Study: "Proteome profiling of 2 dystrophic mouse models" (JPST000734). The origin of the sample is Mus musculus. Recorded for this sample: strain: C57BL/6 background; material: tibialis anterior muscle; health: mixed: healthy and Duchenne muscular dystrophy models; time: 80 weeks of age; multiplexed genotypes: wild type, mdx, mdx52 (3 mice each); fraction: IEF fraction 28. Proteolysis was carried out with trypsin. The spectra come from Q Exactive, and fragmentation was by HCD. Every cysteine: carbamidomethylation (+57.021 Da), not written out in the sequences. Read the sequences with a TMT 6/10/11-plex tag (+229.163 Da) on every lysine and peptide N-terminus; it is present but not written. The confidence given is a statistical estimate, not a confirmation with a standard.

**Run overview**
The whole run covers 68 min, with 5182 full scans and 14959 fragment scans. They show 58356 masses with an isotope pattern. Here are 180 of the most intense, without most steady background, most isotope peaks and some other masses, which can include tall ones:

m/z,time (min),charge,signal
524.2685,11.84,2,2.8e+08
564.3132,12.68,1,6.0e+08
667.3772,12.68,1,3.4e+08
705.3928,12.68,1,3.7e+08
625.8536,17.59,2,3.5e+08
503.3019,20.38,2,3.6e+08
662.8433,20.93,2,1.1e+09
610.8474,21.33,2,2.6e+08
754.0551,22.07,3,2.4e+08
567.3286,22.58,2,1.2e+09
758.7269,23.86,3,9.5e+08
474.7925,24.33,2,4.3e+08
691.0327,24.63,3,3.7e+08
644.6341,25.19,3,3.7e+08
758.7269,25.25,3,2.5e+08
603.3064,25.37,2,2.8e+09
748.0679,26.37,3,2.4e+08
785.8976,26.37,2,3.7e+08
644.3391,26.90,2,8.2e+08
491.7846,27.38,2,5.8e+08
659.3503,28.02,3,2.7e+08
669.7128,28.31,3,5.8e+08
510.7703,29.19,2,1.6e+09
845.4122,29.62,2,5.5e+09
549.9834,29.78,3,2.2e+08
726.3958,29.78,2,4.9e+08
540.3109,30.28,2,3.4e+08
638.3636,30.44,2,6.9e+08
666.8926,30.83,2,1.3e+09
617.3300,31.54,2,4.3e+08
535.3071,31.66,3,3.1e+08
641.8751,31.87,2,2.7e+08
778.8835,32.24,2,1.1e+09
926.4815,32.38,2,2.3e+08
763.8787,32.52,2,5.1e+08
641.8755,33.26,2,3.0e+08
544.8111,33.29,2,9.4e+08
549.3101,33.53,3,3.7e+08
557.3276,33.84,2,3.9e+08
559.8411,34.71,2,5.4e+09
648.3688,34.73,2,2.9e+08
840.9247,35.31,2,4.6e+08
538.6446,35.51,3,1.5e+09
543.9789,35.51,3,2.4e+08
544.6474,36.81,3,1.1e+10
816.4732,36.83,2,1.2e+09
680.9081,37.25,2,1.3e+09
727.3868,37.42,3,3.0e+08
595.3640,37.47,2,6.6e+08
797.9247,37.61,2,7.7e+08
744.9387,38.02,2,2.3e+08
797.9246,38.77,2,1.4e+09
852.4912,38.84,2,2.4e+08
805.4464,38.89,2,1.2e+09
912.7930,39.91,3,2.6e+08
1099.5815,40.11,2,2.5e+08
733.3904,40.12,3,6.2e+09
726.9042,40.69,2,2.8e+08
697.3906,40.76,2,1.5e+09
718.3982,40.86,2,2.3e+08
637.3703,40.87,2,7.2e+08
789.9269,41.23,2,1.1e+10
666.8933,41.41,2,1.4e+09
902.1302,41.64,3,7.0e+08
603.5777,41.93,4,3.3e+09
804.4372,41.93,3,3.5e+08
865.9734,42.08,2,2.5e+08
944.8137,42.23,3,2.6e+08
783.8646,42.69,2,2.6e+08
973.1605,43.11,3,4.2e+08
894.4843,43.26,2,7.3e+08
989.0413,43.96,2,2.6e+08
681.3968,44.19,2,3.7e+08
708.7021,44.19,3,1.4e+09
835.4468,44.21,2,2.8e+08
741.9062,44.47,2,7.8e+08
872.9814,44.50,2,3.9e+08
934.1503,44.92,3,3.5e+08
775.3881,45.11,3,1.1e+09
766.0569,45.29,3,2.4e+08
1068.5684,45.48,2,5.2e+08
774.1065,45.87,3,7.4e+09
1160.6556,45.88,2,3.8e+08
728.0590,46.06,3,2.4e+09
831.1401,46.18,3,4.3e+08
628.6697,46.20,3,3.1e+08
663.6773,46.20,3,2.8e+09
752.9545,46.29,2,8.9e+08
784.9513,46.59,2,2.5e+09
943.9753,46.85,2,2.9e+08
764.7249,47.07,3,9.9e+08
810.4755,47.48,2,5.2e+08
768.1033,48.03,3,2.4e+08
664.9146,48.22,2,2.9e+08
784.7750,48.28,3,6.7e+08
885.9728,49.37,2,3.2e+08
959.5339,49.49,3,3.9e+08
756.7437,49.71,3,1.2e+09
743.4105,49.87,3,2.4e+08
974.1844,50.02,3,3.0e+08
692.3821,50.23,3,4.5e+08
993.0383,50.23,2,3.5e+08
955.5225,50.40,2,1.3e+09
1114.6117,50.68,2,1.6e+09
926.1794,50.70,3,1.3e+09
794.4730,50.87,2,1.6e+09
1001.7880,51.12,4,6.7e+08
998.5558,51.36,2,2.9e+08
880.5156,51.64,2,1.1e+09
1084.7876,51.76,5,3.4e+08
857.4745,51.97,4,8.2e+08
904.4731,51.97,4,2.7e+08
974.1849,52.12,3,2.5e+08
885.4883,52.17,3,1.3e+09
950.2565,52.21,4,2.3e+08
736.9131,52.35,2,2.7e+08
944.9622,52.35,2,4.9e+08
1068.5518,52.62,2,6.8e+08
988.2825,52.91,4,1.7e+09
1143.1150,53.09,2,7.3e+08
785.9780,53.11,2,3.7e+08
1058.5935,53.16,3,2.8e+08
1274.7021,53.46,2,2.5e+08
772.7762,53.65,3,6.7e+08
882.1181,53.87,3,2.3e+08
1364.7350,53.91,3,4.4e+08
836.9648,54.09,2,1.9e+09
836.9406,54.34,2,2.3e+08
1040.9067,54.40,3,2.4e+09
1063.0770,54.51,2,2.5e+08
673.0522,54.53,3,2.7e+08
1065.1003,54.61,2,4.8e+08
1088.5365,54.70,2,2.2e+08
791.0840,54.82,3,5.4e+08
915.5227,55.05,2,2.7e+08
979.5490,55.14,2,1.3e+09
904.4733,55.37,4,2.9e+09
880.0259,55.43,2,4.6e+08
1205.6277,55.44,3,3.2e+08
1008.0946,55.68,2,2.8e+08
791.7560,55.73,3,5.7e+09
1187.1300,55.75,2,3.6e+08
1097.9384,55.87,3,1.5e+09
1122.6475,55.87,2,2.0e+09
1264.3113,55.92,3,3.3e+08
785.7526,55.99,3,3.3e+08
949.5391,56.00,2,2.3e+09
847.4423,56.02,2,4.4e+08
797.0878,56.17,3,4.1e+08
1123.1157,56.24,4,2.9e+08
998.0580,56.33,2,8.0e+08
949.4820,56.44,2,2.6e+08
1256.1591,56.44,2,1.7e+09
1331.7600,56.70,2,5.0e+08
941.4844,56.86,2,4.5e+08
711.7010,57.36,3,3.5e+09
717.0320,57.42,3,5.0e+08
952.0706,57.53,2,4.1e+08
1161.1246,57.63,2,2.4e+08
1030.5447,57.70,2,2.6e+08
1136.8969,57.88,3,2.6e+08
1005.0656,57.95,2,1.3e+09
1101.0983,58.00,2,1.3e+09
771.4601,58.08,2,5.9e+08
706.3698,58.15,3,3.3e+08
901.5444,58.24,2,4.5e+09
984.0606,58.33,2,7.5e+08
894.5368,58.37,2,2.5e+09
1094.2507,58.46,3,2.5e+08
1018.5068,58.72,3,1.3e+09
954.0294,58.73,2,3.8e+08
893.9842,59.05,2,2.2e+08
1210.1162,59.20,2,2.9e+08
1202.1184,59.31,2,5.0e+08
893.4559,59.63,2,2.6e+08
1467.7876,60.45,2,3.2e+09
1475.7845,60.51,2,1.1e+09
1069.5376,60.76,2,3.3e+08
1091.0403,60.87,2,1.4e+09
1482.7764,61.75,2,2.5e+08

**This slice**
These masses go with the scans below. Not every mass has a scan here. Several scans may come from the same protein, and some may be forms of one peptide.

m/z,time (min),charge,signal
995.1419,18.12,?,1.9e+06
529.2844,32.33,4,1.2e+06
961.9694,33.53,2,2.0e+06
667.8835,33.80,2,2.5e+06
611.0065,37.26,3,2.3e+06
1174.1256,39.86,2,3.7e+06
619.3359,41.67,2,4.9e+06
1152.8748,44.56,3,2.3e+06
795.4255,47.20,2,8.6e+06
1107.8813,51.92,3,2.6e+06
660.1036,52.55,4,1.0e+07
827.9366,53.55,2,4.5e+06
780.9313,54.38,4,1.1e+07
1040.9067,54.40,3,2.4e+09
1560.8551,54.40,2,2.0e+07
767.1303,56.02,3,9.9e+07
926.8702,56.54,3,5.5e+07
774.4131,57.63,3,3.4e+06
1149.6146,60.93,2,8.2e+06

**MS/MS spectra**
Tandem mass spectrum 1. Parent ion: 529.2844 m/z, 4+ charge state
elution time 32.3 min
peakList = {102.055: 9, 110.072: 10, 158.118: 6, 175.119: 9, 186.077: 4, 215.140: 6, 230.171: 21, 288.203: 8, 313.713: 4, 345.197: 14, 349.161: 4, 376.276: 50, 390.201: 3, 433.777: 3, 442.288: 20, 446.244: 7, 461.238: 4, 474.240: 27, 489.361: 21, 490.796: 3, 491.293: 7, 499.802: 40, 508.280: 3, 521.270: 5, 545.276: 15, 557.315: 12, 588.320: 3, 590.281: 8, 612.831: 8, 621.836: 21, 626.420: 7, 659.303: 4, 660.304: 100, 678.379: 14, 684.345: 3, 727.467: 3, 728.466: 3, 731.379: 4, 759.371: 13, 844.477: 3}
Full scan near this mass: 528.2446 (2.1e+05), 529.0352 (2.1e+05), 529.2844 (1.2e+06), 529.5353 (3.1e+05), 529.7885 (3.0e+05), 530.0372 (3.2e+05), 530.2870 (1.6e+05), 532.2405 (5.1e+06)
Candidate peptides:
1. DEADVLEDDRTHIK, 0.99
Labelled peaks:
m/z 660.304: b(4)
m/z 376.276: y(1)
m/z 499.802: y(6)++
m/z 474.240: b(2)
m/z 621.836: y(8)++
m/z 230.171: whole tag
m/z 489.361: y(2)
m/z 442.288: y(5)++
m/z 545.276: b(3)
m/z 678.379: y(9)++
m/z 345.197: b(1)
m/z 759.371: b(5)
m/z 557.315: y(7)++
m/z 110.072: imm H
m/z 102.055: imm E
m/z 612.831: y(8)-H2O++
m/z 626.420: y(3)
m/z 491.293: y(6)-NH3++
m/z 446.244: a(2)
m/z 313.713: y(3)++
m/z 731.379: a(5)
m/z 490.796: y(6)-H2O++
m/z 433.777: y(5)-NH3++
m/z 727.467: y(4)

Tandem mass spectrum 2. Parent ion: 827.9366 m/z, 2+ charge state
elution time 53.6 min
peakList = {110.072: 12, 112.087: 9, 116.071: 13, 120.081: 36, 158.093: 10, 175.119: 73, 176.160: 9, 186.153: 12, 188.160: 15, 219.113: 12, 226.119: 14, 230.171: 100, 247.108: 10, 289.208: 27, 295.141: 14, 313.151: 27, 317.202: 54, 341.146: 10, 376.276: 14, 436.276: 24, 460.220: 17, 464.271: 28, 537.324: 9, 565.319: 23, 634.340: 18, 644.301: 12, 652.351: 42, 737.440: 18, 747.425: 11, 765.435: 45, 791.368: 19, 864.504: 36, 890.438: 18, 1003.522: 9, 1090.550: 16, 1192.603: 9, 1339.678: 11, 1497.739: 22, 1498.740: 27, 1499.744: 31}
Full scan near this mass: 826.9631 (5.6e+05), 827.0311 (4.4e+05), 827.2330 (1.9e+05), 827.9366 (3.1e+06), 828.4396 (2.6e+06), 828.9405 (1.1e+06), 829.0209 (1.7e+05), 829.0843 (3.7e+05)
Candidate peptides:
1. SFTSLVFSN[-17.0265]GVER, 0.70
Labelled peaks:
m/z 230.171: whole tag
m/z 175.119: y(1)
m/z 317.202: b(1)
m/z 765.435: b(5)
m/z 652.351: b(4)
m/z 864.504: b(6)
m/z 120.081: imm F
m/z 464.271: b(2)
m/z 289.208: a(1)
m/z 436.276: a(2)
m/z 565.319: b(3)
m/z 791.368: y(7)
m/z 890.438: y(8)
m/z 737.440: a(5)
m/z 634.340: b(4)-H2O
m/z 1090.550: y(10)
m/z 644.301: y(6)
m/z 747.425: b(5)-H2O
m/z 341.146: int SN[-17.0265]GV
m/z 158.093: y(1)-NH3
m/z 537.324: a(3)
m/z 112.087: imm R-NH3
m/z 1003.522: y(9)

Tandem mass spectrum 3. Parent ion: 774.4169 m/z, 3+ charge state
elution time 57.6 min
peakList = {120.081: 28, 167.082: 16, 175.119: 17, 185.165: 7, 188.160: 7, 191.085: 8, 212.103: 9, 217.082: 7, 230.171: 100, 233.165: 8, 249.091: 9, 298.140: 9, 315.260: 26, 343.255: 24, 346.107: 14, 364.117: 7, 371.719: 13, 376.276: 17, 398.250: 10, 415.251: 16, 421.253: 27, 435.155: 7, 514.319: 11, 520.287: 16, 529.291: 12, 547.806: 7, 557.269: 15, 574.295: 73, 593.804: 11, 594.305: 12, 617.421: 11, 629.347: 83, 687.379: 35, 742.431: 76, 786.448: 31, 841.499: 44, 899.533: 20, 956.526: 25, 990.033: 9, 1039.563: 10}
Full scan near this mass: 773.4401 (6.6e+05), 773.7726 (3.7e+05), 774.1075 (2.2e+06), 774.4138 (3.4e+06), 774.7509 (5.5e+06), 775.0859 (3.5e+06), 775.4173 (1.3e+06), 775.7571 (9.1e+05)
Candidate peptides:
1. GQVDLVDTM[+15.9949]AFLVIPNSTR, 0.99
Labelled peaks:
m/z 230.171: whole tag
m/z 629.347: b(4)
m/z 742.431: b(5)
m/z 574.295: y(5)
m/z 841.499: b(6)
m/z 687.379: y(6)
m/z 786.448: y(7)
m/z 120.081: imm F
m/z 956.526: b(7)
m/z 899.533: y(8)
m/z 175.119: y(1)
m/z 415.251: b(2)
m/z 557.269: y(5)-NH3
m/z 346.107: int DTM[+15.9949]-H2O
m/z 514.319: b(3)
m/z 1039.563: b(8)-H2O
m/z 249.091: int TM[+15.9949]
m/z 212.103: int PN
m/z 435.155: int DTM[+15.9949]A
m/z 364.117: int DTM[+15.9949]
m/z 217.082: int DT

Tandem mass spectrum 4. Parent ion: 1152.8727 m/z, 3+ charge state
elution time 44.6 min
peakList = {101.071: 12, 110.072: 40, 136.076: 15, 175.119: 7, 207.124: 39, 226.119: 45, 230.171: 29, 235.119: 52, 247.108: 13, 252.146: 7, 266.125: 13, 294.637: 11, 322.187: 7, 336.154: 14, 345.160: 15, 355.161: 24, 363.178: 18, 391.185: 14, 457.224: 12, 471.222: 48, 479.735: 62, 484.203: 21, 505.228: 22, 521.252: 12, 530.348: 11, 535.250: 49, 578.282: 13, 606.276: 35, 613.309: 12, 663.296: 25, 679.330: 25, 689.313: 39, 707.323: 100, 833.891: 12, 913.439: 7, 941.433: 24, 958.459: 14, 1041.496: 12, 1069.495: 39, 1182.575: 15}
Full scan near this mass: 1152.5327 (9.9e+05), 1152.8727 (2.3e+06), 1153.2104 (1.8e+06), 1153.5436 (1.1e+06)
Candidate peptides:
1. CN[+0.9840]TTPHQIPQEEYTATGLEENAQYQFR at M+1, 0.65
2. CN[+0.9840]TTPHQIPQ[+0.9840]EEYTATGLEENAQYQFR, 0.15
Labelled peaks, taking the likeliest candidate:
m/z 707.323: b(4)
m/z 235.119: int PH
m/z 535.250: b(7)++
m/z 471.222: b(6)++
m/z 226.119: int PQ
m/z 110.072: imm H
m/z 1069.495: b(7)
m/z 207.124: int PH-CO
m/z 689.313: b(4)-H2O
m/z 606.276: b(3)
m/z 230.171: whole tag
m/z 679.330: a(4)
m/z 941.433: b(6)
m/z 355.161: int PQE
m/z 505.228: b(2)
m/z 484.203: int PQEE
m/z 363.178: int PHQ
m/z 136.076: imm Y
m/z 1182.575: b(8)
m/z 336.154: int YTA
m/z 578.282: a(3)
m/z 266.125: int HQ
m/z 1041.496: a(7)
m/z 613.309: y(4)
m/z 101.071: imm Q
m/z 913.439: a(6)
m/z 175.119: y(1)
m/z 322.187: y(2)

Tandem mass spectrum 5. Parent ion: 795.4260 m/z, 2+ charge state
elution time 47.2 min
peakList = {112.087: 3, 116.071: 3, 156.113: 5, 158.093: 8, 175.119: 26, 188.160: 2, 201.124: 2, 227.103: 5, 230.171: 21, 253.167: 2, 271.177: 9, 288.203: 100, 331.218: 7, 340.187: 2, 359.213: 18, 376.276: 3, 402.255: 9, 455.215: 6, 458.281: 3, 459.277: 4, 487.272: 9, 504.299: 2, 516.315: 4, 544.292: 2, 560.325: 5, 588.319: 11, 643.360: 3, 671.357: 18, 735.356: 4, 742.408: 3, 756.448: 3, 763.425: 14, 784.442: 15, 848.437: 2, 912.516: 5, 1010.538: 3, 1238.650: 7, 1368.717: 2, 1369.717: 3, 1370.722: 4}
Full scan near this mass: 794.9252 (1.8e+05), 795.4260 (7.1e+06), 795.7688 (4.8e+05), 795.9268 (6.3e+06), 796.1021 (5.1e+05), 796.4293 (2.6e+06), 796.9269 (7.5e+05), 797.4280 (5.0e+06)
Candidate peptides:
1. EQTM[+15.9949]LPELDLR, 0.99
Labelled peaks:
m/z 288.203: y(2)
m/z 175.119: y(1)
m/z 230.171: whole tag
m/z 359.213: b(1)
m/z 671.357: b(4)-CH4SO
m/z 784.442: b(5)-CH4SO
m/z 763.425: prec-CH4SO++
m/z 588.319: b(3)
m/z 271.177: y(2)-NH3
m/z 487.272: b(2)
m/z 158.093: y(1)-NH3
m/z 331.218: a(1)
m/z 1238.650: b(9)-CH4SO
m/z 455.215: int PELD
m/z 227.103: int PE
m/z 560.325: a(3)
m/z 459.277: a(2)
m/z 516.315: y(4)
m/z 735.356: b(4)
m/z 1010.538: b(7)-CH4SO
m/z 742.408: y(6)
m/z 112.087: imm R-NH3
m/z 340.187: int LPE
m/z 848.437: b(5)

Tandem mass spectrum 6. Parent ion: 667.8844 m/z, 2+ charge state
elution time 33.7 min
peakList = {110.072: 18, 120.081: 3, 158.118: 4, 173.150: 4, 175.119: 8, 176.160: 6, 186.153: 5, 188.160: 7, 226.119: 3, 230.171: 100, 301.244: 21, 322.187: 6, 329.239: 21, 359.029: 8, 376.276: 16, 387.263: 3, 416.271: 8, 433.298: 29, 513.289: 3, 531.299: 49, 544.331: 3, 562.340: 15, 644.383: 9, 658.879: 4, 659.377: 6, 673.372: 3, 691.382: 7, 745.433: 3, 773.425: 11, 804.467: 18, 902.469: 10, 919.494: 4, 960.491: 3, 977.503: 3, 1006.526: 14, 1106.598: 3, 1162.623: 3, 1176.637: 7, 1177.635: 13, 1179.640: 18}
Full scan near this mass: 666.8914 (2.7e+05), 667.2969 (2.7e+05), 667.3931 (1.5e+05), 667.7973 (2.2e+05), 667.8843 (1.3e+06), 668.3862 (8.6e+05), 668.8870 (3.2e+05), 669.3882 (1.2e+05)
Candidate peptides:
1. VSN[+0.9840]LEEGK, 0.99
Labelled peaks:
m/z 230.171: whole tag
m/z 531.299: b(3)
m/z 433.298: y(2)
m/z 329.239: b(1)
m/z 301.244: a(1)
m/z 804.467: y(5)
m/z 376.276: y(1)
m/z 562.340: y(3)
m/z 1006.526: y(7)
m/z 773.425: b(5)
m/z 902.469: b(6)
m/z 644.383: b(4)
m/z 416.271: b(2)
m/z 691.382: y(4)
m/z 659.377: prec-H2O++ isotope
m/z 658.879: prec-H2O++
m/z 919.494: y(6)
m/z 745.433: a(5)
m/z 673.372: y(4)-H2O
m/z 544.331: y(3)-H2O
m/z 513.289: b(3)-H2O

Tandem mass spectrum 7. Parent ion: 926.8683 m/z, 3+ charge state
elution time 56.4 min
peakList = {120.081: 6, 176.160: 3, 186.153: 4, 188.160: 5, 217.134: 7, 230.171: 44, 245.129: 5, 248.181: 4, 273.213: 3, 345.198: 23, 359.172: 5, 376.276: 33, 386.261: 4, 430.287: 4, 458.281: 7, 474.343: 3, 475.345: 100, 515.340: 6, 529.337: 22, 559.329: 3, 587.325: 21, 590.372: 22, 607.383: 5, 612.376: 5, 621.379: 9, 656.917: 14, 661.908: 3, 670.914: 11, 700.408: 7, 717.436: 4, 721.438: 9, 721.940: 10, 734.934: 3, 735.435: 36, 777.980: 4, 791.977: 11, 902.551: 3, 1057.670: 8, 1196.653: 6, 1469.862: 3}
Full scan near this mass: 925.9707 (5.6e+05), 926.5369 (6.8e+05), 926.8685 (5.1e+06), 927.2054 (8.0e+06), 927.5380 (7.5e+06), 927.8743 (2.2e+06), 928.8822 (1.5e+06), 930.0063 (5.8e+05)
Candidate peptides:
1. DIEIKPSVELPFNTFN[+0.9840]VK, 0.99
Labelled peaks:
m/z 475.345: y(2)
m/z 230.171: whole tag
m/z 735.435: b(9)++
m/z 376.276: y(1)
m/z 345.198: b(1)
m/z 529.337: b(5)++
m/z 590.372: y(3)
m/z 587.325: b(3)
m/z 670.914: b(8)++
m/z 791.977: b(10)++
m/z 621.379: b(7)++
m/z 1057.670: b(5)
m/z 217.134: int PF-CO
m/z 458.281: b(2)
m/z 700.408: b(4)
m/z 1196.653: y(8)
m/z 120.081: imm F
m/z 359.172: int PFN
m/z 612.376: b(7)-H2O++
m/z 245.129: int PF
m/z 430.287: a(2)
m/z 559.329: a(3)
m/z 1469.862: b(9)
m/z 661.908: b(8)-H2O++

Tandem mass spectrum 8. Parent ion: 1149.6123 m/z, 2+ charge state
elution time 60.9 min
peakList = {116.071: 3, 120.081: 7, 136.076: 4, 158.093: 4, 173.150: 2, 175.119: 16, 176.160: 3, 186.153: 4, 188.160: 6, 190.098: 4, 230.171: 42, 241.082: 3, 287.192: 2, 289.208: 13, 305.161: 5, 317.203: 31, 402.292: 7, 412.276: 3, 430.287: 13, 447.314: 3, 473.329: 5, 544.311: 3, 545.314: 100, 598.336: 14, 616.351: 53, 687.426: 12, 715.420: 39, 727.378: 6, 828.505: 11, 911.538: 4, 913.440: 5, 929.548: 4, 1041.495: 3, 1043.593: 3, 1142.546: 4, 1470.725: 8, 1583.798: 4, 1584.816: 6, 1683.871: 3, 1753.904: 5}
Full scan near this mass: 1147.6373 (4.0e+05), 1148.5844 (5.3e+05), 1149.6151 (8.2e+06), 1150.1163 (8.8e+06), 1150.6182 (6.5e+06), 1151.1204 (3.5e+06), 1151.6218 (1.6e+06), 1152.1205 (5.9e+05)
Candidate peptides:
1. SLDAVITNLTQGEEYLFR, 0.99
Labelled peaks:
m/z 545.314: b(3)
m/z 616.351: b(4)
m/z 230.171: whole tag
m/z 715.420: b(5)
m/z 317.203: b(1)
m/z 175.119: y(1)
m/z 598.336: y(4)
m/z 289.208: a(1)
m/z 430.287: b(2)
m/z 687.426: a(5)
m/z 828.505: b(6)
m/z 1470.725: y(12)
m/z 402.292: a(2)
m/z 120.081: imm F
m/z 727.378: y(5)
m/z 305.161: y(2)-NH3
m/z 1753.904: y(15)
m/z 913.440: y(7)
m/z 1142.546: y(9)
m/z 1583.798: y(13)
m/z 136.076: imm Y
m/z 158.093: y(1)-NH3
m/z 929.548: b(7)
m/z 911.538: b(7)-H2O
m/z 1043.593: b(8)
m/z 412.276: b(2)-H2O
m/z 1683.871: b(14)-NH3
m/z 1041.495: y(8)

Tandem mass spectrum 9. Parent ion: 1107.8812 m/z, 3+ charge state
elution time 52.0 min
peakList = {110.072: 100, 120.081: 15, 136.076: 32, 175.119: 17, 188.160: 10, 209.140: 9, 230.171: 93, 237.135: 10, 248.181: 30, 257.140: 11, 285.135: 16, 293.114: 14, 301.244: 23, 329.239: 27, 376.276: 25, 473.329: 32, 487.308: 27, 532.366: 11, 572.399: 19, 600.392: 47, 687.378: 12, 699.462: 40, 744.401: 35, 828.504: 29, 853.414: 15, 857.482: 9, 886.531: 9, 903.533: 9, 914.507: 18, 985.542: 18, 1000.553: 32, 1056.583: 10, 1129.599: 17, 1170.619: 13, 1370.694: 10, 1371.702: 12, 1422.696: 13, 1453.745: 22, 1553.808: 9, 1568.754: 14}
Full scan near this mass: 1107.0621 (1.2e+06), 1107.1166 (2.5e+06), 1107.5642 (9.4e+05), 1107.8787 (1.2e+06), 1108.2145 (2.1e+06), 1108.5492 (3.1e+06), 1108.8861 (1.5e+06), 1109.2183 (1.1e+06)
Candidate peptides:
1. VTGLVEGN[+0.9840]EYEFHVM[+15.9949]AENAAGIGPASGISR, 0.98
Labelled peaks:
m/z 110.072: imm H
m/z 230.171: whole tag
m/z 600.392: b(4)
m/z 699.462: b(5)
m/z 744.401: y(8)
m/z 1000.553: b(8)
m/z 136.076: imm Y
m/z 828.504: b(6)
m/z 329.239: b(1)
m/z 487.308: b(3)
m/z 301.244: a(1)
m/z 1453.745: y(16)-CH4SO
m/z 572.399: a(4)
m/z 985.542: y(11)
m/z 914.507: y(10)
m/z 1129.599: b(9)
m/z 175.119: y(1)
m/z 285.135: int FH
m/z 853.414: b(13)++
m/z 120.081: imm F
m/z 293.114: int EY
m/z 1170.619: y(13)
m/z 1371.702: y(15) isotope
m/z 687.378: y(7)
m/z 257.140: int FH-CO
m/z 1370.694: y(15)
m/z 237.135: int HV
m/z 1056.583: y(12)
m/z 857.482: y(9)
m/z 209.140: int HV-CO

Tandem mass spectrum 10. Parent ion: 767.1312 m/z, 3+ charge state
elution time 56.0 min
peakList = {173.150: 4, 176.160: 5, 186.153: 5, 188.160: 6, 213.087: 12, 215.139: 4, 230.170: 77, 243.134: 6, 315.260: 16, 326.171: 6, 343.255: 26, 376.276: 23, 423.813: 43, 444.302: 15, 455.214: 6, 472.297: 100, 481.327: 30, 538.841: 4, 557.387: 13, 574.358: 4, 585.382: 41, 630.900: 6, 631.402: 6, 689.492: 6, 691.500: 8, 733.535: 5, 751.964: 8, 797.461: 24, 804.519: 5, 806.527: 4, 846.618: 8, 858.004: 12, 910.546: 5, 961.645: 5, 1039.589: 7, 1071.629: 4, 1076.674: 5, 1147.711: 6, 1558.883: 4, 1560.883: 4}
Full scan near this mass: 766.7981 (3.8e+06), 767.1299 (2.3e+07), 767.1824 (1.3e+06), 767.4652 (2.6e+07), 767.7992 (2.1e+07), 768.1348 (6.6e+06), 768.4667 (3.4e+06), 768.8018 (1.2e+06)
Candidate peptides:
1. LEIPDLELADDLKK, 0.99
Labelled peaks:
m/z 472.297: b(2)
m/z 230.170: whole tag
m/z 423.813: y(3)++
m/z 585.382: b(3)
m/z 481.327: y(4)++
m/z 343.255: b(1)
m/z 797.461: b(5)
m/z 376.276: y(1)
m/z 315.260: a(1)
m/z 444.302: a(2)
m/z 557.387: a(3)
m/z 858.004: y(11)++
m/z 213.087: int PD
m/z 846.618: y(3)
m/z 751.964: y(9)++
m/z 1039.589: b(7)
m/z 455.214: int EIPD
m/z 631.402: y(7)++ isotope
m/z 630.900: y(7)++
m/z 326.171: int IPD
m/z 1147.711: y(6)
m/z 243.134: int EI
m/z 961.645: y(4)
m/z 733.535: y(2)
m/z 1076.674: y(5)
m/z 910.546: b(6)
m/z 538.841: y(5)++
m/z 574.358: y(6)++
m/z 215.139: int EI-CO

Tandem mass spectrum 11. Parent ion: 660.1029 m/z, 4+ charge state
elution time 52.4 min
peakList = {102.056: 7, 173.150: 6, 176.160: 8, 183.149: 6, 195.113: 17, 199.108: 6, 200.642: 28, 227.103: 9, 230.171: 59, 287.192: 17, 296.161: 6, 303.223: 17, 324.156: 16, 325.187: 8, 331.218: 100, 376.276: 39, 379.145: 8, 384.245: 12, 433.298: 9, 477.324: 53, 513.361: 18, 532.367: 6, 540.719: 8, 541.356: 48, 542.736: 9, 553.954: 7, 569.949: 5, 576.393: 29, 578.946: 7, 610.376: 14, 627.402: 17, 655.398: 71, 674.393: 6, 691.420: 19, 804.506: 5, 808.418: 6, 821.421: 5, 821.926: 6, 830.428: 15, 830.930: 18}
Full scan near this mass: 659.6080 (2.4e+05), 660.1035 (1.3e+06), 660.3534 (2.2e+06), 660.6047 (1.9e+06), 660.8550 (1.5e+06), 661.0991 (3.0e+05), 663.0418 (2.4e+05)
Candidate peptides:
1. TPLNPPEPPSNPPEVLDVTK, carrying a calcium ion in place of two protons (+37.947 Da) at an undetermined site, 0.40
Labelled peaks:
m/z 331.218: b(1)
m/z 655.398: b(4)
m/z 230.171: whole tag
m/z 477.324: y(2)
m/z 541.356: b(3)
m/z 376.276: y(1)
m/z 576.393: y(3)
m/z 691.420: y(4)
m/z 513.361: a(3)
m/z 830.930: y(13)++ isotope
m/z 303.223: a(1)
m/z 195.113: int PP
m/z 627.402: a(4)
m/z 324.156: int PPE
m/z 830.428: y(13)++
m/z 227.103: int PE
m/z 325.187: int PLN
m/z 102.056: imm E
m/z 821.926: y(13)-H2O++ isotope
m/z 199.108: int PE-CO
m/z 674.393: y(4)-NH3
m/z 804.506: y(5)
m/z 821.421: y(13)-H2O++

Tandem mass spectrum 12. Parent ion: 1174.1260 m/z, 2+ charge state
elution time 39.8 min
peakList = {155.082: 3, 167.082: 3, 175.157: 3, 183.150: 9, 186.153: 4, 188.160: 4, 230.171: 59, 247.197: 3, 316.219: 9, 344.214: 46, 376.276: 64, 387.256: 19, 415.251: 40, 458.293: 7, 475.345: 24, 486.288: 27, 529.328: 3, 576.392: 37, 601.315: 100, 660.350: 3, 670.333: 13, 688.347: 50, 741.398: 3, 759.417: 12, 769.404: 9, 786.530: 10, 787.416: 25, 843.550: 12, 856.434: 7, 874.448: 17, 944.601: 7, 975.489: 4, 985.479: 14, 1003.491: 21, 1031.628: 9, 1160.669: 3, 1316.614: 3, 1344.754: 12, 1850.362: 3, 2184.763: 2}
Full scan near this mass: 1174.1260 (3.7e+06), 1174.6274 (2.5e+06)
Candidate peptides:
1. NAADSVSEPSESTGPITVK, 0.99
Labelled peaks:
m/z 601.315: b(4)
m/z 376.276: y(1)
m/z 230.171: whole tag
m/z 688.347: b(5)
m/z 344.214: b(1)
m/z 415.251: b(2)
m/z 576.392: y(3)
m/z 486.288: b(3)
m/z 787.416: b(6)
m/z 475.345: y(2)
m/z 1003.491: b(8)
m/z 387.256: a(2)
m/z 874.448: b(7)
m/z 985.479: b(8)-H2O
m/z 670.333: b(5)-H2O
m/z 759.417: a(6)
m/z 843.550: y(6)
m/z 1344.754: y(11)
m/z 786.530: y(5)
m/z 316.219: a(1)
m/z 769.404: b(6)-H2O
m/z 1031.628: y(8)
m/z 856.434: b(7)-H2O
m/z 458.293: a(3)
m/z 944.601: y(7)
m/z 975.489: a(8)
m/z 660.350: a(5)
m/z 1316.614: b(11)
m/z 155.082: int GP
m/z 1160.669: y(9)

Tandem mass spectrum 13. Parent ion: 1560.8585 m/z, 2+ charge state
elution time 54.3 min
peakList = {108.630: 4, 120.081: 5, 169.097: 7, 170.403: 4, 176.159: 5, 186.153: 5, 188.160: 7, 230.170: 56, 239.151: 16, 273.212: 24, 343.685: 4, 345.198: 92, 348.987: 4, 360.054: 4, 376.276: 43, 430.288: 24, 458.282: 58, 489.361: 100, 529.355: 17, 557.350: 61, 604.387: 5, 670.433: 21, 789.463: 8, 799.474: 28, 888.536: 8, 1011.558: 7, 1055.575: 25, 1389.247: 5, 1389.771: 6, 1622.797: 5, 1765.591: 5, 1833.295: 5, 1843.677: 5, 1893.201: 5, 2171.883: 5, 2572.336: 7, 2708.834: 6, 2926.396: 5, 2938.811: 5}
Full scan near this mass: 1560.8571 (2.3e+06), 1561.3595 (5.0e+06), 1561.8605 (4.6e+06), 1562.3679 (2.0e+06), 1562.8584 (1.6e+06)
Candidate peptides:
1. DLVIEPDVRPAFSSYSVQVGQDLK, 0.90
Labelled peaks:
m/z 489.361: y(2)
m/z 345.198: b(1)
m/z 557.350: b(3)
m/z 458.282: b(2)
m/z 230.170: whole tag
m/z 376.276: y(1)
m/z 799.474: b(5)
m/z 1055.575: y(17)++
m/z 430.288: a(2)
m/z 670.433: b(4)
m/z 529.355: a(3)
m/z 888.536: y(6)
m/z 789.463: y(5)
m/z 169.097: int PA
m/z 1011.558: b(7)
m/z 604.387: y(3)
m/z 120.081: imm F

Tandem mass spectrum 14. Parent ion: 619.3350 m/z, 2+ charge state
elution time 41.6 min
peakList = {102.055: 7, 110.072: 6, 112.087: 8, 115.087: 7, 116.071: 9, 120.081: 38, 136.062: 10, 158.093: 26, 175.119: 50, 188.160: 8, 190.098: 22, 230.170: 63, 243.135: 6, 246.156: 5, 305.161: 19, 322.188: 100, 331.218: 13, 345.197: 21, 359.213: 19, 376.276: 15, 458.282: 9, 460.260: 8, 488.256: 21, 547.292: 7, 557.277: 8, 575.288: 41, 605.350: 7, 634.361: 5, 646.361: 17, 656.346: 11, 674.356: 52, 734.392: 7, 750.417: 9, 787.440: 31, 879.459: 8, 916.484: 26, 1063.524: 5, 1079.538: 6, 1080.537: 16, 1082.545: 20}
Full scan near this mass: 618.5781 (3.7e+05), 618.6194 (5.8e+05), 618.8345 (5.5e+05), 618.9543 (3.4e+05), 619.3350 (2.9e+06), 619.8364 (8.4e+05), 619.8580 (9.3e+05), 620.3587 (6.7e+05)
Candidate peptides:
1. EQ[+0.9840]SVLEFR, 0.99
Labelled peaks:
m/z 322.188: y(2)
m/z 230.170: whole tag
m/z 674.356: b(4)
m/z 175.119: y(1)
m/z 575.288: b(3)
m/z 120.081: imm F
m/z 787.440: b(5)
m/z 916.484: b(6)
m/z 158.093: y(1)-NH3
m/z 488.256: b(2)
m/z 305.161: y(2)-NH3
m/z 359.213: b(1)
m/z 646.361: y(5)-NH3
m/z 331.218: a(1)
m/z 656.346: b(4)-H2O
m/z 750.417: y(6)
m/z 557.277: b(3)-H2O
m/z 112.087: imm R-NH3
m/z 460.260: a(2)
m/z 879.459: y(7)
m/z 547.292: a(3)
m/z 102.055: imm E
m/z 243.135: int LE

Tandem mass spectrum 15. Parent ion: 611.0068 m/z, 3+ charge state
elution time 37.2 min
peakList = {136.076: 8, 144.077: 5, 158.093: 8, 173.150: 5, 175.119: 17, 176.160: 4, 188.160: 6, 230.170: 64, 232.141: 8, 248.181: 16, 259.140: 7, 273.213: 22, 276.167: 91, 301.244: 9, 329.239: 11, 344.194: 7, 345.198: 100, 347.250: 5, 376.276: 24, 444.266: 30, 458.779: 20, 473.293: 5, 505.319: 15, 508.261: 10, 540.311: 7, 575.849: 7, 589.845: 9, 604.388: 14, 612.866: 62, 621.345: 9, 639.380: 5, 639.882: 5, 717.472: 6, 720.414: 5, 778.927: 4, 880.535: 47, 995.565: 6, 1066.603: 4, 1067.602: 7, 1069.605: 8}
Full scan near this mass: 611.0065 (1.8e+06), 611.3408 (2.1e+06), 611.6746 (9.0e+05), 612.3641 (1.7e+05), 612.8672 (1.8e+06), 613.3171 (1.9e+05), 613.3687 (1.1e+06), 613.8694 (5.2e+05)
Candidate peptides:
1. VN[+0.9840]KDYVVYDTR, 0.99
Labelled peaks:
m/z 276.167: y(2)
m/z 230.170: whole tag
m/z 444.266: b(2)
m/z 458.779: b(4)++
m/z 175.119: y(1)
m/z 329.239: b(1)
m/z 589.845: b(6)++
m/z 301.244: a(1)
m/z 158.093: y(1)-NH3
m/z 136.076: imm Y
m/z 259.140: y(2)-NH3
m/z 540.311: b(5)++
m/z 639.882: b(7)++ isotope
m/z 639.380: b(7)++

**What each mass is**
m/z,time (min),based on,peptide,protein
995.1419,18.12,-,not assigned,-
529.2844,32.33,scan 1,DEADVLEDDRTHIK,Ttn
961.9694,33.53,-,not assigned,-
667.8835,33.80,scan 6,VSN[+0.9840]LEEGK,Ttn
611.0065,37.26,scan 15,VN[+0.9840]KDYVVYDTR,Ttn
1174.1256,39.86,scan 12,NAADSVSEPSESTGPITVK,Ttn
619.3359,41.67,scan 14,EQ[+0.9840]SVLEFR,Ttn
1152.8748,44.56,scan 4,CN[+0.9840]TTPHQIPQEEYTATGLEENAQYQFR at M+1 (uncertain),Ttn
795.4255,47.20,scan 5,EQTM[+15.9949]LPELDLR,Ttn
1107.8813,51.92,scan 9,VTGLVEGN[+0.9840]EYEFHVM[+15.9949]AENAAGIGPASGISR,Ttn
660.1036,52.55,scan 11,TPLNPPEPPSNPPEVLDVTK with a calcium ion in place of two protons (+37.947 Da) (unlocalised) (only a guess),"Ttn, if the peptide is right"
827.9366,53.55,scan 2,SFTSLVFSN[-17.0265]GVER (uncertain),"Ttn, if the peptide is right"
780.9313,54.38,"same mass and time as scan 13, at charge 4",DLVIEPDVRPAFSSYSVQVGQDLK,Ttn
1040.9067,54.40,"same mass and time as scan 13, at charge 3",DLVIEPDVRPAFSSYSVQVGQDLK,Ttn
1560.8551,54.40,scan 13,DLVIEPDVRPAFSSYSVQVGQDLK,Ttn
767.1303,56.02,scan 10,LEIPDLELADDLKK,Ttn
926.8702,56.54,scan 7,DIEIKPSVELPFNTFN[+0.9840]VK,Ttn
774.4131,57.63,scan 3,GQVDLVDTM[+15.9949]AFLVIPNSTR,Ttn
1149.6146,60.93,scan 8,SLDAVITNLTQGEEYLFR,Ttn

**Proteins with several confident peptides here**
- Scans 1, 3, 4, 5, 6, 7, 8, 9, 10, 12, 13, 14 and 15: 13 peptides of Titin (Ttn, A2ASS6). These scans cover residues 18644-18657, 20441-20459, 21028-21054, 21636-21643, 22847-22857, 24974-24991, 25014-25037, 27179-27196, 27552-27570, 29316-29323, 30003-30032, 31078-31088 and 31230-31243 of its 35213 residues. Scans 2 and 11 may belong here too.